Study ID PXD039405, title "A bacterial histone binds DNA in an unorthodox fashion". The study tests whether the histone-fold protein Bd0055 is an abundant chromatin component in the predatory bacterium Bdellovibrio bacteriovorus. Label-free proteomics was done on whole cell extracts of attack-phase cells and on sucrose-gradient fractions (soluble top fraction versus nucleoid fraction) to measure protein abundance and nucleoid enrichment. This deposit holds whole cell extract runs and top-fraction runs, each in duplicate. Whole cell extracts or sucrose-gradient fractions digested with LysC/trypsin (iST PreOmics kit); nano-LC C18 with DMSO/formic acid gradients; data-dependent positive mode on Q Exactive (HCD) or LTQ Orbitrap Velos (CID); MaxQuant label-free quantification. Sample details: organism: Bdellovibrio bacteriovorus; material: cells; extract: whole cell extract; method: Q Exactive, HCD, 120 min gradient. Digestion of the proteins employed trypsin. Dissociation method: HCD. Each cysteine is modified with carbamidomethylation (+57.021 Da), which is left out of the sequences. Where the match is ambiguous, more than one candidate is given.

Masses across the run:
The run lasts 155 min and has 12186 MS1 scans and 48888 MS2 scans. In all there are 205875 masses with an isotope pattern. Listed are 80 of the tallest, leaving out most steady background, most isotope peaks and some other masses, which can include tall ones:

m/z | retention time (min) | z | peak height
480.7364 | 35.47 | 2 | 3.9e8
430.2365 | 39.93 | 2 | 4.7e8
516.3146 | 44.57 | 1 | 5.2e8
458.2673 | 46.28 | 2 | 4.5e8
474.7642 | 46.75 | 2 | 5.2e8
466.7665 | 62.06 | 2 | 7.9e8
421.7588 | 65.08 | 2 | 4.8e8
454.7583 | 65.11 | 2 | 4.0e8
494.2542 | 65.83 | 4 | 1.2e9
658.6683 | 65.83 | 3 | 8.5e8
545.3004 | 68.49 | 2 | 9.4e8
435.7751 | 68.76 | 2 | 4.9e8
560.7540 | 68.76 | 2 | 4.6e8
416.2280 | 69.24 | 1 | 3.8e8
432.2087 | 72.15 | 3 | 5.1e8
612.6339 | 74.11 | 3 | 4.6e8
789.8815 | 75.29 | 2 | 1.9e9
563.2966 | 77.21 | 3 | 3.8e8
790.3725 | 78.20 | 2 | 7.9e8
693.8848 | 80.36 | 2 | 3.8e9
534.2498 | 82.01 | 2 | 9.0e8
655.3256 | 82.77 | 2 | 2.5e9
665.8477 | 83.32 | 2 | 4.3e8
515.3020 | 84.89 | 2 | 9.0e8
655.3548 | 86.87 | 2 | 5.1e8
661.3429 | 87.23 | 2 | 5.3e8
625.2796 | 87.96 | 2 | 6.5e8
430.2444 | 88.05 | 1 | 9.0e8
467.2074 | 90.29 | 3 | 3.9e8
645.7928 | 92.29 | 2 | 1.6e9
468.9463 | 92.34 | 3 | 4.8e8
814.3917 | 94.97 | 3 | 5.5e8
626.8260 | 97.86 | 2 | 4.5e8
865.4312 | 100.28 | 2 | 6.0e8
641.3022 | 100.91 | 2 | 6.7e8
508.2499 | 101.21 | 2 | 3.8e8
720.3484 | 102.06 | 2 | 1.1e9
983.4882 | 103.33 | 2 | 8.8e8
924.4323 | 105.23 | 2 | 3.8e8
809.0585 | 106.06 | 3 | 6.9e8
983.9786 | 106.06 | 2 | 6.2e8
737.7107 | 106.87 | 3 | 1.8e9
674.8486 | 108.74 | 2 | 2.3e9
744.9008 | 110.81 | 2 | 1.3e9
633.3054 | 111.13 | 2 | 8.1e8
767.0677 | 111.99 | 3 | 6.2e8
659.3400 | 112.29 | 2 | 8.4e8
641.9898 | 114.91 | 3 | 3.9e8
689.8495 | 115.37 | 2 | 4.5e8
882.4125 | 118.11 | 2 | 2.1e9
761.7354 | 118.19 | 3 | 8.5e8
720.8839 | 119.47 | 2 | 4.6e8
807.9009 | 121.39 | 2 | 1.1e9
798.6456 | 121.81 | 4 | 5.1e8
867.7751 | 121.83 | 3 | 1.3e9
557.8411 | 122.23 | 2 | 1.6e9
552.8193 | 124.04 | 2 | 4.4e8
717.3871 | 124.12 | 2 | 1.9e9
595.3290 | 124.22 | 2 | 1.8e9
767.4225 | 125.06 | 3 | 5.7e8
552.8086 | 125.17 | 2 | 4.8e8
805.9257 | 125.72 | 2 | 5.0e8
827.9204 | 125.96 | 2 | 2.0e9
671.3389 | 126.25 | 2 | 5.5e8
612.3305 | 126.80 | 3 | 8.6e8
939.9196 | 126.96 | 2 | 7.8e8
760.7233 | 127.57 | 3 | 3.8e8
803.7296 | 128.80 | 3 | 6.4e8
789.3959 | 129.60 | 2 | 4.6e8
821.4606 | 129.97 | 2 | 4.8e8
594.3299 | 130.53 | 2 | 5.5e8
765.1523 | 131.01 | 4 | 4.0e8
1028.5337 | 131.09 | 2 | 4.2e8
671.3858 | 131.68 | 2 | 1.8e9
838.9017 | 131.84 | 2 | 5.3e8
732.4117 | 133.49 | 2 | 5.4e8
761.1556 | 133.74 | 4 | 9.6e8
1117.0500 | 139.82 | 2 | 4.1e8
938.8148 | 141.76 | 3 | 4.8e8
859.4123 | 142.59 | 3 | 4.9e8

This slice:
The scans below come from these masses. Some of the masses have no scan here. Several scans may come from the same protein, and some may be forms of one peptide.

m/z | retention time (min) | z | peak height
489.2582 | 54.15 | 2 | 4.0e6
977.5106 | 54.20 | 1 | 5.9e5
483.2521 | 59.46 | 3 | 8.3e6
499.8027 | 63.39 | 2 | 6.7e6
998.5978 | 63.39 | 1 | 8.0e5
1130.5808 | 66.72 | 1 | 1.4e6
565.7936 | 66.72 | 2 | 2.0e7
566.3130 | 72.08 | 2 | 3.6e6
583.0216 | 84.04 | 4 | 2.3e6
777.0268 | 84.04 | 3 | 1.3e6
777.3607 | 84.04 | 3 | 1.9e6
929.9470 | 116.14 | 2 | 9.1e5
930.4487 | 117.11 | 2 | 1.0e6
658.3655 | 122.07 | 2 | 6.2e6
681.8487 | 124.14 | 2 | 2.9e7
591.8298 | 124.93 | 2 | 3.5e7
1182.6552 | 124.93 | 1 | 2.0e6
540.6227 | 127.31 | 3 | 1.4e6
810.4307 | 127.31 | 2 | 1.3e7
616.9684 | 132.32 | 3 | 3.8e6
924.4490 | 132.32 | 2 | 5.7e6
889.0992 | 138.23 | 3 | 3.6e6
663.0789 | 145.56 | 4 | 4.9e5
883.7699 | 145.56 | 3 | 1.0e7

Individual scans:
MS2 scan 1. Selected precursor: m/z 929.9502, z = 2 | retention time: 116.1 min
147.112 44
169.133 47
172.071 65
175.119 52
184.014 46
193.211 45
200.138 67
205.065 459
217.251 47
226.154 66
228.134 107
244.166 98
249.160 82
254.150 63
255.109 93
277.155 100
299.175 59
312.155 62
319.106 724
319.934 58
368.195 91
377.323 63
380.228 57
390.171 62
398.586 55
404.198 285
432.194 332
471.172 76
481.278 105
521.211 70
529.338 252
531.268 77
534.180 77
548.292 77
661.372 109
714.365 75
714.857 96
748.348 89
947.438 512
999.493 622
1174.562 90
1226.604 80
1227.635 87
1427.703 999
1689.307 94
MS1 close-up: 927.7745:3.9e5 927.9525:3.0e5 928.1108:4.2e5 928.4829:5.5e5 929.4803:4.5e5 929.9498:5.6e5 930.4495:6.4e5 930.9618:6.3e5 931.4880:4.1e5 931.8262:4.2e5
Peptide call: GM[Oxidation]NLPGVNLPVDCMTPK
Assignment confidence: 90%
Other contenders: none close
Labelled peaks: 147.112 y1+; 200.138 int(NL-CO); 205.065 b2+; 226.154 y2-H2O+; 228.134 int(NL); 244.166 y2+; 254.150 int(PGV); 255.109 b3-CH4SO+; 312.155 int(PVD); 319.106 b3+; 368.195 b4-CH4SO+; 404.198 a4+; 432.194 b4+; 481.278 int(PGVNL); 714.365 y13++; 947.438 y8+; 1174.562 y10+; 1427.703 y13+

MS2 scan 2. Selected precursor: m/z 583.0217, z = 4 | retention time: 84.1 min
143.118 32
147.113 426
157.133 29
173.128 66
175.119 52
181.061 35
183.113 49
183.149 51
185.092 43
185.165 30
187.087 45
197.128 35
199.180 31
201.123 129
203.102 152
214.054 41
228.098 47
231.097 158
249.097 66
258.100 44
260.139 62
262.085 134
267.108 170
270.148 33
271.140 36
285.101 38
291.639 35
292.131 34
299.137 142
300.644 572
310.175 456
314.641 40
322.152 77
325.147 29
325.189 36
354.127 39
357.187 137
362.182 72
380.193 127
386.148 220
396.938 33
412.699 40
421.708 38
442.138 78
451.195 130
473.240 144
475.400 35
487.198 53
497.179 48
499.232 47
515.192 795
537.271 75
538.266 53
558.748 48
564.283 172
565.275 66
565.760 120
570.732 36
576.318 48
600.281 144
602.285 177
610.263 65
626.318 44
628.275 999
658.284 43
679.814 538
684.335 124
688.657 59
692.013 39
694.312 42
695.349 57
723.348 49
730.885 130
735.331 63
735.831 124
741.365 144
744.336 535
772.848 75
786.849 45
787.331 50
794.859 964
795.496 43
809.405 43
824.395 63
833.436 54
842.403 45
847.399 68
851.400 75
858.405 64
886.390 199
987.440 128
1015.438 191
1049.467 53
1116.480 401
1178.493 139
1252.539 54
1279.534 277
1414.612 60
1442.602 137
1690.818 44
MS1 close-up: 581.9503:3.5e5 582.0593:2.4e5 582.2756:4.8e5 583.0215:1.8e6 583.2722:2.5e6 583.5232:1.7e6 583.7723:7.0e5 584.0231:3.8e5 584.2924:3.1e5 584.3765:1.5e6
Peptide call: TM[Oxidation]HEIITEVERNEEEYYK
Assignment confidence: 99%
Other contenders: none close
Labelled peaks: 147.113 y1+; 185.092 b2-CH4SO+; 203.102 int(TE-CO); 231.097 int(TE); 249.097 b4-H2O++; 258.100 b4++; 267.108 int(HE); 285.101 int(M[Oxidation]H); 310.175 y2+; 314.641 b5++; 322.152 b3-CH4SO+; 362.182 b6-H2O++; 380.193 int(HEI); 386.148 b3+; 412.699 b7-H2O++; 421.708 b7++; 451.195 b4-CH4SO+; 473.240 y3+; 487.198 a4+; 497.179 b4-H2O+; 515.192 b4+; 565.760 y8++; 600.281 b10++; 602.285 y4+; 610.263 b5-H2O+; 628.275 b5+; 679.814 y10++; 723.348 b6-H2O+; 735.331 y11-H2O++; 735.831 y11-NH3++; 741.365 b6+; 744.336 y11++; 794.859 y12++; 824.395 b7-H2O+; 842.403 b7+; 851.400 y13++

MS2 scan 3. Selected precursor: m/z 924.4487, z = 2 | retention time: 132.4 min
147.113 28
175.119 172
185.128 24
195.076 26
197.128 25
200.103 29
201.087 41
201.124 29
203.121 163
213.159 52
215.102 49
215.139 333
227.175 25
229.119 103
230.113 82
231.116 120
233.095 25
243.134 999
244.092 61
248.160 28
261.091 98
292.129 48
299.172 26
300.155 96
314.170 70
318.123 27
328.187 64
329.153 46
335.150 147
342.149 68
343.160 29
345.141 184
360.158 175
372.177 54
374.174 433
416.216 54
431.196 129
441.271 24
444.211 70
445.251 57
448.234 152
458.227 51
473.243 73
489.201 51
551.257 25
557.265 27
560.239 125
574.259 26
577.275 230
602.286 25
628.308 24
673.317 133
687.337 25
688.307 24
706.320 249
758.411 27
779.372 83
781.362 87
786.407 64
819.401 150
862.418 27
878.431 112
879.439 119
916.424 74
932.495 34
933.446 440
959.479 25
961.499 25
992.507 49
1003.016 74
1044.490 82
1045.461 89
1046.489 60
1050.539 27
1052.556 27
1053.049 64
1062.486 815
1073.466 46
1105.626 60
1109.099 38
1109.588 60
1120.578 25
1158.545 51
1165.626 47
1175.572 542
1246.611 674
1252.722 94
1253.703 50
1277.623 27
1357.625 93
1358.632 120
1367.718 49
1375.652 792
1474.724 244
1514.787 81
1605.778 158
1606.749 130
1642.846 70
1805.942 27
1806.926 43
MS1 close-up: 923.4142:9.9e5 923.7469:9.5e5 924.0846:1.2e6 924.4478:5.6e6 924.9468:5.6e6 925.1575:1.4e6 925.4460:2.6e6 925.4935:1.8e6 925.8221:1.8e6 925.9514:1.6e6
Peptide call: IEMVEAIENLEEICR
Assignment confidence: 70%
Other contenders: IEMVEALENLEEICR [25%]
These differ only by I and L, which have the same mass.
Labelled peaks, assuming the first: 175.119 y1+; 185.128 int(AI); 201.087 int(EA); 201.124 int(VE-CO); 203.121 int(MV-CO); 215.139 a2+; 229.119 int(VE); 231.116 int(MV); 233.095 int(EM-CO); 243.134 b2+; 244.092 int(EN); 261.091 int(EM); 300.155 int(VEA); 314.170 int(EAI); 318.123 y2-NH3+; 335.150 y2+; 342.149 int(EMV-H2O); 360.158 int(EMV); 372.177 int(LEE); 374.174 b3+; 431.196 int(MVEA); 445.251 a4+; 448.234 y3+; 473.243 b4+; 489.201 int(EMVE); 577.275 y4+; 602.286 b5+; 673.317 b6+; 688.307 y5-H2O+; 706.320 y5+; 758.411 a7+; 786.407 b7+; 819.401 y6+; 916.424 y7-NH3+; 933.446 y7+; 1045.461 y8-NH3+; 1062.486 y8+; 1158.545 y9-NH3+; 1175.572 y9+; 1246.611 y10+; 1358.632 y11-NH3+; 1375.652 y11+; 1474.724 y12+

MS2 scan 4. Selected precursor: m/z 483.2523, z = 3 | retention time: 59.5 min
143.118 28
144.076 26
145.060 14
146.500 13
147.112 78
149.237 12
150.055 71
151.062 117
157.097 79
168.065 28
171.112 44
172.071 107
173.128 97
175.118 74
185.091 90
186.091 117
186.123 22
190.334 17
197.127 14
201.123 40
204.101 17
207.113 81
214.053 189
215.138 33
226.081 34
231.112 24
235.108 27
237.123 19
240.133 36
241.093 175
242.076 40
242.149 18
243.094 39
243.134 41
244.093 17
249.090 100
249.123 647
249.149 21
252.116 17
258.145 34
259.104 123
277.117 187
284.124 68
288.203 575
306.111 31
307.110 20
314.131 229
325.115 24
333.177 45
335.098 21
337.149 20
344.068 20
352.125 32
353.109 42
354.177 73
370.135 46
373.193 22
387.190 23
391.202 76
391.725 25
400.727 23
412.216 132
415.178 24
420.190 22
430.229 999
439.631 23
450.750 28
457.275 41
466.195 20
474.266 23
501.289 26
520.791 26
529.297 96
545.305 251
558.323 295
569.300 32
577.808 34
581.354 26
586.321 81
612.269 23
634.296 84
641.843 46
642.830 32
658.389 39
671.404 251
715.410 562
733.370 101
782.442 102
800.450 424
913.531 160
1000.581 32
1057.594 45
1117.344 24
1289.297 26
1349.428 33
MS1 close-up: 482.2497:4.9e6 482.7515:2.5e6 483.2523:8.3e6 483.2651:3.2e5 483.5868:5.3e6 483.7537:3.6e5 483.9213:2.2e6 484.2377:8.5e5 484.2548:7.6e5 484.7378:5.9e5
Peptide call: FENGSIEIKPGEK
Assignment confidence: 99%
Other contenders: none close
Labelled peaks: 144.076 int(NG-CO); 145.060 int(GS); 147.112 y1+; 172.071 int(NG); 173.128 int(SI-CO); 201.123 int(SI); 215.138 int(IE-CO); 226.081 int(EN-H2O); 243.134 int(IE); 244.093 int(EN); 249.123 a2+; 258.145 y2-H2O+; 259.104 b2-H2O+; 277.117 b2+; 284.124 int(PGE); 333.177 y3+; 391.725 y7-H2O++; 400.727 y7++; 412.216 y4-H2O+; 430.229 y4+; 457.275 y8++; 520.791 y10-NH3++; 529.297 y10++; 558.323 y5+; 577.808 y11-NH3++; 586.321 y11++; 641.843 y12-H2O++; 671.404 y6+; 782.442 y7-H2O+; 800.450 y7+; 913.531 y8+; 1000.581 y9+; 1057.594 y10+

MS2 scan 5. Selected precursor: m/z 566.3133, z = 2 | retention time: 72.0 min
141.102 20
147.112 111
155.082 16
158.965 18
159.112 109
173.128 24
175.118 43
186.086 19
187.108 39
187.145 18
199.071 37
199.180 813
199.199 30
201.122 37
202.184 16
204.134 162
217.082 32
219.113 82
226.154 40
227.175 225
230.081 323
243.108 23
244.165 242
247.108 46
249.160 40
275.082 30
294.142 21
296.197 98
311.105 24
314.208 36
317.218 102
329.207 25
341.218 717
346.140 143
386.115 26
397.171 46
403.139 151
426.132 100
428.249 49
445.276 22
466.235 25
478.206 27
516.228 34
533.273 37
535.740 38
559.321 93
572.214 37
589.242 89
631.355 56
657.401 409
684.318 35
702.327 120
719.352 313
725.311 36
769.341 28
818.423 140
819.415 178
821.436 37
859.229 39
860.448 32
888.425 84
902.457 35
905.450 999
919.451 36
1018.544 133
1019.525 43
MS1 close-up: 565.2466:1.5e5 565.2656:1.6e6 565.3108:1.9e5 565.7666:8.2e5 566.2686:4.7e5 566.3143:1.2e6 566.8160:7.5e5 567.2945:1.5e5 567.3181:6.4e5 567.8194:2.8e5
Peptide call: IISVCNQLGK
Assignment confidence: 99%
Other contenders: none close
Labelled peaks: 147.112 y1+; 173.128 int(IS-CO); 187.108 y2-NH3+; 199.180 a2+; 201.122 int(IS); 204.134 y2+; 227.175 b2+; 243.108 int(NQ); 275.082 int(CN); 296.197 b3-H2O+; 314.208 b3+; 317.218 y3+; 403.139 int(CNQ); 428.249 y4-NH3+; 445.276 y4+; 516.228 int(CNQL); 559.321 y5+; 702.327 y6-NH3+; 719.352 y6+; 818.423 y7+; 888.425 y8-NH3+; 905.450 y8+; 1018.544 y9+

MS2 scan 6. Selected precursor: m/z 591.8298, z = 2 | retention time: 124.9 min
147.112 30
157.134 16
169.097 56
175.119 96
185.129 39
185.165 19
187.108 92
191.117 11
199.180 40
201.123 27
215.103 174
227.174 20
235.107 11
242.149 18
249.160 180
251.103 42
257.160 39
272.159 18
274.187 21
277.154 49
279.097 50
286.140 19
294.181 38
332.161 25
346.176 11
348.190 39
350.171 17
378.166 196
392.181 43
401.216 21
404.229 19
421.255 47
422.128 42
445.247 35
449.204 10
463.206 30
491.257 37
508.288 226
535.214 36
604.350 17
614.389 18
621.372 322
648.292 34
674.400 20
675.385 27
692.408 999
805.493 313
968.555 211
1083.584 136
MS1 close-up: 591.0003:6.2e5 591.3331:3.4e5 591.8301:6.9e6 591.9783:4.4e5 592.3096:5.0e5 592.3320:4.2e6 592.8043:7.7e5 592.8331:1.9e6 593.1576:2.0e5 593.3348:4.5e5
Peptide call: VDYIALSFVR
Assignment confidence: 99%
Other contenders: none close
Labelled peaks: 157.134 int(IA-CO); 175.119 y1+; 185.129 int(IA); 187.108 a2+; 201.123 int(LS); 215.103 b2+; 235.107 int(SF); 249.160 int(YI-CO); 251.103 int(DY-CO); 257.160 y2-NH3+; 272.159 int(ALS); 274.187 y2+; 277.154 int(YI); 279.097 int(DY); 348.190 int(YIA); 350.171 a3+; 378.166 b3+; 392.181 int(DYI); 404.229 y3-NH3+; 421.255 y3+; 508.288 y4+; 604.350 y5-NH3+; 621.372 y5+; 674.400 y6-H2O+; 675.385 y6-NH3+; 692.408 y6+; 805.493 y7+; 968.555 y8+; 1083.584 y9+

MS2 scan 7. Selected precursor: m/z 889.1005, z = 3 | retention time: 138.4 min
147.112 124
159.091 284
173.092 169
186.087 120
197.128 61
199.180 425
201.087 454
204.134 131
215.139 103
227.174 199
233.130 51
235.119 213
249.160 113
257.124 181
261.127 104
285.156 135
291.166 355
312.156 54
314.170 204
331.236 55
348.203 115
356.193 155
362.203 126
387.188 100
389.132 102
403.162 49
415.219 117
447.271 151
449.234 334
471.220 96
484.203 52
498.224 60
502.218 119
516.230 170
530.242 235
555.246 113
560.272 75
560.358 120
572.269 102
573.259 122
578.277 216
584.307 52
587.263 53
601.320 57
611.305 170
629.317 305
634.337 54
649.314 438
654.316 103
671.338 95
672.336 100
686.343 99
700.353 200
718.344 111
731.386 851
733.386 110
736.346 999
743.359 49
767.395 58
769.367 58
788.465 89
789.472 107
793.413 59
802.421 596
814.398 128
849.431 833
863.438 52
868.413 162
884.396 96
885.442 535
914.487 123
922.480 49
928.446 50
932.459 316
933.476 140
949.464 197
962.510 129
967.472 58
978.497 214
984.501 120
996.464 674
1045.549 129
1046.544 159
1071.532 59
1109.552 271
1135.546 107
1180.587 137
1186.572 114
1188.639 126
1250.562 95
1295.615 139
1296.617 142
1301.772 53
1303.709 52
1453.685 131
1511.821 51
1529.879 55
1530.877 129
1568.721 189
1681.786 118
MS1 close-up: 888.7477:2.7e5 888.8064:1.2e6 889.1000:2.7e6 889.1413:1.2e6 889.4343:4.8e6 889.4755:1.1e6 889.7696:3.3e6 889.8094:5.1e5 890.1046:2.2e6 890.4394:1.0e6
Peptide call: AEITDVANAVLDGTDALM[Oxidation]LSAESASGK
Assignment confidence: 99%
Other contenders: none close
Labelled peaks: 147.112 y1+; 173.092 a2+; 186.087 int(AN); 197.128 int(IT-H2O); 201.087 b2+; 204.134 y2+; 215.139 int(IT); 233.130 int(LM[Oxidation]-CO); 257.124 int(ANA); 261.127 int(LM[Oxidation]); 285.156 int(VAN); 291.166 y3+; 314.170 b3+; 356.193 int(VANA); 362.203 y4+; 387.188 int(TDVA); 389.132 int(DGTD); 415.219 b4+; 449.234 y5+; 530.242 b5+; 560.272 y6-H2O+; 578.277 y6+; 601.320 a6+; 611.305 b6-H2O+; 629.317 b6+; 649.314 y7+; 700.353 b7+; 736.346 y8+; 814.398 b8+; 849.431 y9+; 967.472 b10-NH3+; 984.501 b10+; 996.464 y10+; 1045.549 y11-CH4SO+; 1046.544 y11-CH4SO+ isotope; 1109.552 y11+; 1180.587 y12+; 1295.615 y13+; 1296.617 y13+ isotope; 1453.685 y15+; 1568.721 y16+; 1681.786 y17+

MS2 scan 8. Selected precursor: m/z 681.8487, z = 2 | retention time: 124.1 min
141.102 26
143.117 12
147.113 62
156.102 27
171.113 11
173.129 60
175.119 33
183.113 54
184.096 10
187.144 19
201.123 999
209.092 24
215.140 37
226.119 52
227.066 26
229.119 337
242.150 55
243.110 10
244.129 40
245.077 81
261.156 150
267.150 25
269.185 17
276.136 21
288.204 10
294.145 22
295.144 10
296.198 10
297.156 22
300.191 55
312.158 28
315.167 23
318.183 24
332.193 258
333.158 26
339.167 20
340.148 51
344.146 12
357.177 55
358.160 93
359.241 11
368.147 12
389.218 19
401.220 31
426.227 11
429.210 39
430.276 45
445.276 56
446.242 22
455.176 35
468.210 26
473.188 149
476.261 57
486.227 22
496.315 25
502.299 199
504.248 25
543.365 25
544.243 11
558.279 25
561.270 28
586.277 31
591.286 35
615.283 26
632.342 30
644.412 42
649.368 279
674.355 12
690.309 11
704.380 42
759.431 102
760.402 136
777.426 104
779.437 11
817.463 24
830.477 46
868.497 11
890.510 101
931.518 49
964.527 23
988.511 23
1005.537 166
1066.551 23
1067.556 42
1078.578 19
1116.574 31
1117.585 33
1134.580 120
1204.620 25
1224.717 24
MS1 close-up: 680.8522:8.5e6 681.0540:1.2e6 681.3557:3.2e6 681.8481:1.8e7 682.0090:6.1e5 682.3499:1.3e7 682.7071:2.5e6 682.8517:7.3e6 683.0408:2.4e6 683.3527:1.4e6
Peptide call: DLEDLQFGIANK
Assignment confidence: 99%
Other contenders: none close
Labelled peaks: 143.117 int(GI-CO); 147.113 y1+; 171.113 int(GI); 201.123 a2+; 227.066 int(ED-H2O); 229.119 b2+; 242.150 int(LQ); 244.129 y2-NH3+; 245.077 int(ED); 261.156 y2+; 276.136 int(QF); 315.167 y3-NH3+; 318.183 int(FGI); 332.193 y3+; 333.158 int(QFG); 340.148 b3-H2O+; 357.177 int(DLQ); 358.160 b3+; 389.218 y7++; 445.276 y4+; 446.242 int(LQFG); 455.176 b4-H2O+; 473.188 b4+; 502.299 y5+; 504.248 int(DLQF); 558.279 a5+; 586.277 b5+; 632.342 y6-NH3+; 649.368 y6+; 760.402 y7-NH3+; 777.426 y7+; 890.510 y8+; 988.511 y9-NH3+; 1005.537 y9+; 1116.574 y10-H2O+; 1117.585 y10-H2O+ isotope; 1134.580 y10+

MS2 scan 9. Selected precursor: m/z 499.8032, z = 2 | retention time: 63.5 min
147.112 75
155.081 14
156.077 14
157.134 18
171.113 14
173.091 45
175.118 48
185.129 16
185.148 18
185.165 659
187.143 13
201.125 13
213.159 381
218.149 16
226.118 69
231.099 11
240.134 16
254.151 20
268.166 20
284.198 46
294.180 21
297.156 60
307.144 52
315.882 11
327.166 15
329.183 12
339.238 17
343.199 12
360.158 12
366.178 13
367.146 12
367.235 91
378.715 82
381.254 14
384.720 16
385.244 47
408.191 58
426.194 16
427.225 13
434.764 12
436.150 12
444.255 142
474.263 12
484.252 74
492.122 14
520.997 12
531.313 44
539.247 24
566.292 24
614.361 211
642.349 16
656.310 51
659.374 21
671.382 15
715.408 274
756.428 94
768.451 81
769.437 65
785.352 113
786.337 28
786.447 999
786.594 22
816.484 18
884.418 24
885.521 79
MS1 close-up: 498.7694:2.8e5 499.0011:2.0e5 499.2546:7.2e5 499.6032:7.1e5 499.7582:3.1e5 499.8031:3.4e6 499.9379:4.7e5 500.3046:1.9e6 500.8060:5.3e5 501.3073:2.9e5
Peptide call: IVATIGPATR
Assignment confidence: 99%
Other contenders: none close
Labelled peaks: 155.081 int(GP); 171.113 int(VA); 173.091 int(AT); 175.118 y1+; 185.165 a2+; 213.159 b2+; 226.118 int(GPA); 268.166 int(IGP); 284.198 b3+; 327.166 int(GPAT); 343.199 int(ATIG); 367.235 b4-H2O+; 384.720 y8-H2O++; 385.244 b4+; 427.225 y4-NH3+; 444.255 y4+; 484.252 y5-NH3+; 614.361 y6+; 715.408 y7+; 786.447 y8+; 885.521 y9+

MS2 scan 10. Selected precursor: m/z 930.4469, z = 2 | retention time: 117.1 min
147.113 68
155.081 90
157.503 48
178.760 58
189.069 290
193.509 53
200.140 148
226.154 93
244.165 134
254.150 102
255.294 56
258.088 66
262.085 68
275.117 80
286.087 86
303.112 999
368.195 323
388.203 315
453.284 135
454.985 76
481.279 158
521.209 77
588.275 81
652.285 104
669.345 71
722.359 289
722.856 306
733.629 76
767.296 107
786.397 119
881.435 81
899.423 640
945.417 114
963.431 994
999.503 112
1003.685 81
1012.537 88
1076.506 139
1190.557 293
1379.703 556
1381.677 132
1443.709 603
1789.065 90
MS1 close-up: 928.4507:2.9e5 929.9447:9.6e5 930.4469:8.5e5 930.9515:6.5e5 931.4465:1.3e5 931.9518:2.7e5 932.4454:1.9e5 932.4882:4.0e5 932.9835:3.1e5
Peptide call: GMNLPGVNLPVDCM[Oxidation]TPK isolated at M+1
Assignment confidence: 99%
Other contenders: none close
Labelled peaks: 147.113 y1+; 155.081 int(PG); 189.069 b2+; 226.154 y2-H2O+; 244.165 y2+; 254.150 int(PGV); 275.117 a3+; 286.087 b3-NH3+; 303.112 b3+; 368.195 int(PGVN); 481.279 int(PGVNL); 652.285 y5+; 669.345 b7+; 722.359 y13++; 722.856 y13++ isotope; 767.296 y6+; 945.417 y8-H2O+; 963.431 y8+; 1076.506 y9+; 1190.557 y10+; 1379.703 y13-CH4SO+; 1443.709 y13+

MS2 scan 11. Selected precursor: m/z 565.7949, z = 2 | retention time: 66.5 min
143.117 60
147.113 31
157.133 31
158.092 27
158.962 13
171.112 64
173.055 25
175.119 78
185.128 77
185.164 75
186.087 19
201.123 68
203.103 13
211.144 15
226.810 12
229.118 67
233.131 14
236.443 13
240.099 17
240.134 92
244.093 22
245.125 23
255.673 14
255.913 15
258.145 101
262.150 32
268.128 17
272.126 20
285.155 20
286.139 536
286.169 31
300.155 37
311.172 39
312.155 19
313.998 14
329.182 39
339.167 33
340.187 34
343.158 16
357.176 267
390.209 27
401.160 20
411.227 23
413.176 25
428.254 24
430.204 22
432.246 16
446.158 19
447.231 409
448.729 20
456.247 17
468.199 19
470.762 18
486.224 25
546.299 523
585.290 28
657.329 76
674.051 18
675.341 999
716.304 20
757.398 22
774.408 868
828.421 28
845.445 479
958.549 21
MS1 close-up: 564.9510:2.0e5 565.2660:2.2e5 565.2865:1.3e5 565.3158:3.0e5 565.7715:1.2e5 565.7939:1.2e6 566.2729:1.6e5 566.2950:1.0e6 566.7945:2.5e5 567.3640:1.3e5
Peptide call: GDLAVEVGQSR
Assignment confidence: 99%
Other contenders: none close
Labelled peaks: 143.117 int(AV-CO); 157.133 int(LA-CO); 158.092 y1-NH3+; 171.112 int(AV); 173.055 b2+; 175.119 y1+; 185.128 int(LA); 186.087 int(GQ); 201.123 int(DL-CO); 229.118 int(DL); 245.125 y2-NH3+; 258.145 a3+; 262.150 y2+; 268.128 b3-H2O+; 285.155 int(VGQ); 286.139 b3+; 300.155 int(DLA); 329.182 a4+; 339.167 b4-H2O+; 357.176 b4+; 390.209 y3+; 430.204 y4-NH3+; 447.231 y4+; 456.247 b5+; 470.762 y9-H2O++; 546.299 y5+; 585.290 b6+; 657.329 y6-H2O+; 675.341 y6+; 774.408 y7+; 828.421 y8-NH3+; 845.445 y8+

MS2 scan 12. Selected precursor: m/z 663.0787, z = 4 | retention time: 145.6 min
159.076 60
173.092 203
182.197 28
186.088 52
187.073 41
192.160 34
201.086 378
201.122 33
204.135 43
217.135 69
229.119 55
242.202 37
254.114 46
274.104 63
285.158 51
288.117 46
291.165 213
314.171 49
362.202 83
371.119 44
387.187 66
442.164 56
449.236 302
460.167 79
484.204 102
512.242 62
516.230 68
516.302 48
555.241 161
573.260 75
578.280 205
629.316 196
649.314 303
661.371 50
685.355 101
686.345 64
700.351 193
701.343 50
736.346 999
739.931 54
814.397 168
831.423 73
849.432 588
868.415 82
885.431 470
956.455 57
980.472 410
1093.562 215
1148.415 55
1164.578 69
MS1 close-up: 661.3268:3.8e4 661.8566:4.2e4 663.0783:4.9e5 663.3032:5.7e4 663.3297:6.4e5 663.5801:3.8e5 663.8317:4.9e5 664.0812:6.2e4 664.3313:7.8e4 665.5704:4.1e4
Against scan 7, this peptide measures about 15.99 Da lighter. The peaks in common include that scan's y2+, y3+, y4+, y5+, y6+, y7+, y8+ and y9+. Moved by the same mass: scan 7's y10+ to 980.472, y11+ to 1093.562, y12+ to 1164.578.
Peptide call: AEITDVANAVLDGTDALMLSAESASGK
Assignment confidence: 99%
Other contenders: none close
Labelled peaks: 159.076 int(GT); 173.092 a2+; 186.088 int(AN); 187.073 int(DA); 201.086 b2+; 201.122 int(LS); 204.135 y2+; 229.119 int(LD); 274.104 int(DGT); 285.158 int(VAN); 288.117 int(TDA); 291.165 y3+; 314.171 b3+; 362.202 y4+; 387.187 int(TDVA); 449.236 y5+; 512.242 b5-H2O+; 578.280 y6+; 629.316 b6+; 649.314 y7+; 700.351 b7+; 736.346 y8+; 814.397 b8+; 831.423 y9-H2O+; 849.432 y9+; 868.415 b9-NH3+; 885.431 b9+; 980.472 y10+; 1093.562 y11+; 1164.578 y12+

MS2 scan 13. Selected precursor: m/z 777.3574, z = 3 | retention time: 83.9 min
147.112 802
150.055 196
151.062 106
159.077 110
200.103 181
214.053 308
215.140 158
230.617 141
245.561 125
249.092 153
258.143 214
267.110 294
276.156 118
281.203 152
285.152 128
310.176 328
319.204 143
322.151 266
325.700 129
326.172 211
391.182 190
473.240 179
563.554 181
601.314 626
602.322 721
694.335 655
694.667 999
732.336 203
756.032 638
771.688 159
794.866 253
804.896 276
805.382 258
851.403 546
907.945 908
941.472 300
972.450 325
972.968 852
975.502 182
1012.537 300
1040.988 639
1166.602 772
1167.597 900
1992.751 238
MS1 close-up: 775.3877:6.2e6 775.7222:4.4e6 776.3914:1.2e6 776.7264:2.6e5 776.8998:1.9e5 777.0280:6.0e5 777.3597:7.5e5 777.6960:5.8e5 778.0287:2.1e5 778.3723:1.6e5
Peptide call: TM[Oxidation]HEIITEVERNEEEYYK isolated at M+1
Assignment confidence: 90%
Other contenders: none close
Labelled peaks: 147.112 y1+; 249.092 b2+; 310.176 y2+; 322.151 b3-CH4SO+; 473.240 y3+; 694.335 y16+++; 694.667 y16+++ isotope; 794.866 y12++; 851.403 y13++; 907.945 y14++; 972.450 y15++; 1040.988 y16++

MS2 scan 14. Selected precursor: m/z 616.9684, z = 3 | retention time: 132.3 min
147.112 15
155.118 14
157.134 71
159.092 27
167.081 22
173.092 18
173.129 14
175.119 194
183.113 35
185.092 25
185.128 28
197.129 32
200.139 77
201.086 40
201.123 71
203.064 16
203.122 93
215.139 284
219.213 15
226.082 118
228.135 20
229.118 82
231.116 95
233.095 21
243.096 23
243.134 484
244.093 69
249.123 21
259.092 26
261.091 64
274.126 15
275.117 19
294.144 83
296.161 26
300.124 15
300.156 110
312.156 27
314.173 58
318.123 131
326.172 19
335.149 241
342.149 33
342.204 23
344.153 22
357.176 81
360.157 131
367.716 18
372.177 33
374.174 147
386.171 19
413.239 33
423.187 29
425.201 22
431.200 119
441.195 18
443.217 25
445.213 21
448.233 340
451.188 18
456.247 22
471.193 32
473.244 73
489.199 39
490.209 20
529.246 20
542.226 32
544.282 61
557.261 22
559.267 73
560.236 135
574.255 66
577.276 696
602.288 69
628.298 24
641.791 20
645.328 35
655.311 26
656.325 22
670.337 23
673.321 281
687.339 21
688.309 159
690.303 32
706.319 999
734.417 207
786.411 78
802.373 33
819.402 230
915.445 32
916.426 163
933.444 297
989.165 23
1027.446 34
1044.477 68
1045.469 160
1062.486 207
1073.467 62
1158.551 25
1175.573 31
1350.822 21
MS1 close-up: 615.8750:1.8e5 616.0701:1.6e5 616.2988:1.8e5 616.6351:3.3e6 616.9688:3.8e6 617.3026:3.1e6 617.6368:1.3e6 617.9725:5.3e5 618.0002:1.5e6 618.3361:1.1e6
Peptide call: IEMVEAIENLEEICR isolated at M+1
Assignment confidence: 90%
Other contenders: IEMVEALENLEEICR isolated at M+1 [5%]
These differ only by I and L, which have the same mass.
Labelled peaks, assuming the first: 157.134 int(AI-CO); 173.092 int(EA-CO); 175.119 y1+; 185.128 int(AI); 200.139 int(NL-CO); 201.086 int(EA); 201.123 int(VE-CO); 203.122 int(MV-CO); 215.139 a2+; 226.082 int(EN-H2O); 228.135 int(NL); 229.118 int(VE); 231.116 int(MV); 233.095 int(EM-CO); 243.134 b2+; 244.093 int(EN); 259.092 int(EE); 261.091 int(EM); 296.161 int(EAI-H2O); 300.156 int(VEA); 314.173 int(EAI); 318.123 y2-NH3+; 335.149 y2+; 342.149 int(EMV-H2O); 357.176 int(IEN); 360.157 int(EMV); 372.177 int(LEE); 374.174 b3+; 413.239 int(VEAI); 448.233 y3+; 473.244 b4+; 489.199 int(EMVE); 559.267 y4-H2O+; 577.276 y4+; 602.288 b5+; 645.328 a6+; 655.311 b6-H2O+; 673.321 b6+; 688.309 y5-H2O+; 706.319 y5+; 786.411 b7+; 802.373 y6-NH3+; 819.402 y6+; 915.445 b8+; 916.426 y7-NH3+; 933.444 y7+; 1044.477 y8-H2O+; 1045.469 y8-NH3+; 1062.486 y8+; 1158.551 y9-NH3+; 1175.573 y9+

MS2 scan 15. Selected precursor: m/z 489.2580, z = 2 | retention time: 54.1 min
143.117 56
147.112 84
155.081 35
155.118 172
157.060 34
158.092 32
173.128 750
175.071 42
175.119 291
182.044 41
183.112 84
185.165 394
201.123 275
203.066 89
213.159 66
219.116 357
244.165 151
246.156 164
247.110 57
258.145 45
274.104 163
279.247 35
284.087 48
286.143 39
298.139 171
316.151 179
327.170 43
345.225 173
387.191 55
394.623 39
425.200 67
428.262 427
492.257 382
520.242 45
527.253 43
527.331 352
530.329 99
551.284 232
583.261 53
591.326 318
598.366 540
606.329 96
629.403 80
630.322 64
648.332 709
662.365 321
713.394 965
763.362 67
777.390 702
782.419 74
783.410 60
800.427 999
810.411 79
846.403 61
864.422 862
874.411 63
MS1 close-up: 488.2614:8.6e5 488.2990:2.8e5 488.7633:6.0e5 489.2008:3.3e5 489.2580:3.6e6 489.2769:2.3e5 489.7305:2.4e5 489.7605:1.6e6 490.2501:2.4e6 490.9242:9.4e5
Peptide call: LSDAVM[Oxidation]VAR
Assignment confidence: 99%
Other contenders: none close
Labelled peaks: 158.092 y1-NH3+; 173.128 a2+; 175.071 int(SD-CO); 175.119 y1+; 183.112 b2-H2O+; 201.123 b2+; 203.066 int(SD); 219.116 int(VM[Oxidation]-CO); 246.156 y2+; 247.110 int(VM[Oxidation]); 274.104 int(SDA); 298.139 b3-H2O+; 316.151 b3+; 345.225 y3+; 387.191 b4+; 428.262 y4-CH4SO+; 492.257 y4+; 527.331 y5-CH4SO+; 591.326 y5+; 598.366 y6-CH4SO+; 662.365 y6+; 713.394 y7-CH4SO+; 777.390 y7+; 800.427 y8-CH4SO+; 846.403 y8-H2O+; 864.422 y8+

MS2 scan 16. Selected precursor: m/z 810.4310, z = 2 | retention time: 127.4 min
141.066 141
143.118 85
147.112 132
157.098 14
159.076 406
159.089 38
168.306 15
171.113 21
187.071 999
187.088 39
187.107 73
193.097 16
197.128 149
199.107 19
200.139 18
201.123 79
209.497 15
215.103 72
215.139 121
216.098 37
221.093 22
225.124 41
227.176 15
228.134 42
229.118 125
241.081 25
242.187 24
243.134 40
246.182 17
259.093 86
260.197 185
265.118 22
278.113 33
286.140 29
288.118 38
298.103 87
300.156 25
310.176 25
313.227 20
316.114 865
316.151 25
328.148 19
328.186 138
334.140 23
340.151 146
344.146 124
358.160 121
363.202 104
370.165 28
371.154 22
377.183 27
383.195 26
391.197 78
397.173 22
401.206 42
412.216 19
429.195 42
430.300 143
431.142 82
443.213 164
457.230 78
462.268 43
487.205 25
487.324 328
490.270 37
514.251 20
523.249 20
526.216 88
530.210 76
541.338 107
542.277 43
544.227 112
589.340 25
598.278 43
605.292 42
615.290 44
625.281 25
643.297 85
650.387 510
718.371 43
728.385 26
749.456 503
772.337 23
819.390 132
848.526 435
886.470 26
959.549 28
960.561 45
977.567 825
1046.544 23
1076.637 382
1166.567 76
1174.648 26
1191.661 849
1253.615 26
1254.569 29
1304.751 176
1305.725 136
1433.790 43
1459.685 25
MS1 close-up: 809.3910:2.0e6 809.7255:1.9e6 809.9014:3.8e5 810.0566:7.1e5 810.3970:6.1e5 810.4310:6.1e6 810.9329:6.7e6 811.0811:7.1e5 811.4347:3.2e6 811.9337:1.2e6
Peptide call: GEEIDVEVVYGGILK
Assignment confidence: 99%
Other contenders: none close
Labelled peaks: 143.118 int(GI-CO); 147.112 y1+; 159.076 a2+; 171.113 int(GI); 187.071 b2+; 187.107 int(DV-CO); 193.097 int(YG-CO); 201.123 int(ID-CO); 215.103 int(DV); 215.139 int(EI-CO); 221.093 int(YG); 225.124 int(EI-H2O); 227.176 int(IL); 228.134 int(GGI); 229.118 int(ID); 241.081 int(EE-H2O); 242.187 y2-H2O+; 243.134 int(EI); 259.093 int(EE); 260.197 y2+; 278.113 int(YGG); 288.118 a3+; 298.103 b3-H2O+; 316.114 b3+; 328.186 int(IDV); 340.151 int(EID-H2O); 344.146 int(DVE); 358.160 int(EID); 377.183 int(VYGG); 391.197 int(YGGI); 401.206 a4+; 429.195 b4+; 430.300 y4+; 443.213 int(DVEV); 457.230 int(EIDV); 487.205 int(EEID); 487.324 y5+; 526.216 b5-H2O+; 544.227 b5+; 625.281 b6-H2O+; 643.297 b6+; 650.387 y6+; 749.456 y7+; 772.337 b7+; 848.526 y8+; 959.549 y9-H2O+; 977.567 y9+; 1076.637 y10+; 1191.661 y11+; 1304.751 y12+; 1433.790 y13+

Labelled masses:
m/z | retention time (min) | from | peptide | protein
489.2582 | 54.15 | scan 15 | LSDAVM[Oxidation]VAR | pykA
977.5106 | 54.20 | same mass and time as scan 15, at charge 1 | LSDAVM[Oxidation]VAR | pykA
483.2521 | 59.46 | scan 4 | FENGSIEIKPGEK | pykA
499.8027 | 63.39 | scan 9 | IVATIGPATR | pykA
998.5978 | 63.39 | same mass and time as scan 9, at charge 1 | IVATIGPATR | pykA
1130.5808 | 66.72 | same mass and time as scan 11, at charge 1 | GDLAVEVGQSR | pykA
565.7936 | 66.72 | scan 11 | GDLAVEVGQSR | pykA
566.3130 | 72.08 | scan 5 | IISVCNQLGK | pykA
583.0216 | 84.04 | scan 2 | TM[Oxidation]HEIITEVERNEEEYYK | pykA
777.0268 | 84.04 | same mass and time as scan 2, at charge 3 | TM[Oxidation]HEIITEVERNEEEYYK | pykA
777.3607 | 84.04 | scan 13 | TM[Oxidation]HEIITEVERNEEEYYK isolated at M+1 | pykA
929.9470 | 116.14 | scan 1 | GM[Oxidation]NLPGVNLPVDCMTPK | pykA
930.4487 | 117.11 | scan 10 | GMNLPGVNLPVDCM[Oxidation]TPK isolated at M+1 | pykA
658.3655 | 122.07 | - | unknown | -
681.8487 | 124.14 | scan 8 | DLEDLQFGIANK | pykA
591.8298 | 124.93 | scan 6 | VDYIALSFVR | pykA
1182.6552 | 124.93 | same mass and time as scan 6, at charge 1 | VDYIALSFVR | pykA
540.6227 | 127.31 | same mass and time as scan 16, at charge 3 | GEEIDVEVVYGGILK | pykA
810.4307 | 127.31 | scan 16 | GEEIDVEVVYGGILK | pykA
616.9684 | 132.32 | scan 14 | IEMVEAIENLEEICR isolated at M+1 | pykA
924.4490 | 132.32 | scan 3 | IEMVEAIENLEEICR (I or L uncertain) | pykA
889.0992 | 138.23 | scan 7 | AEITDVANAVLDGTDALM[Oxidation]LSAESASGK | pykA
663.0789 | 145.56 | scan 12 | AEITDVANAVLDGTDALMLSAESASGK | pykA
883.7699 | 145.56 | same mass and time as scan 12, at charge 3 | AEITDVANAVLDGTDALMLSAESASGK | pykA

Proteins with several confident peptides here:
- Scans 1, 2, 3, 4, 5, 6, 7, 8, 9, 10, 11, 12, 13, 14, 15 and 16: 12 peptides of Pyruvate kinase (pykA, Q6MLB5). These scans cover residues 9-18, 80-92, 140-154, 158-196, 221-255, 263-272, 293-319 and 327-344 of its 495 residues.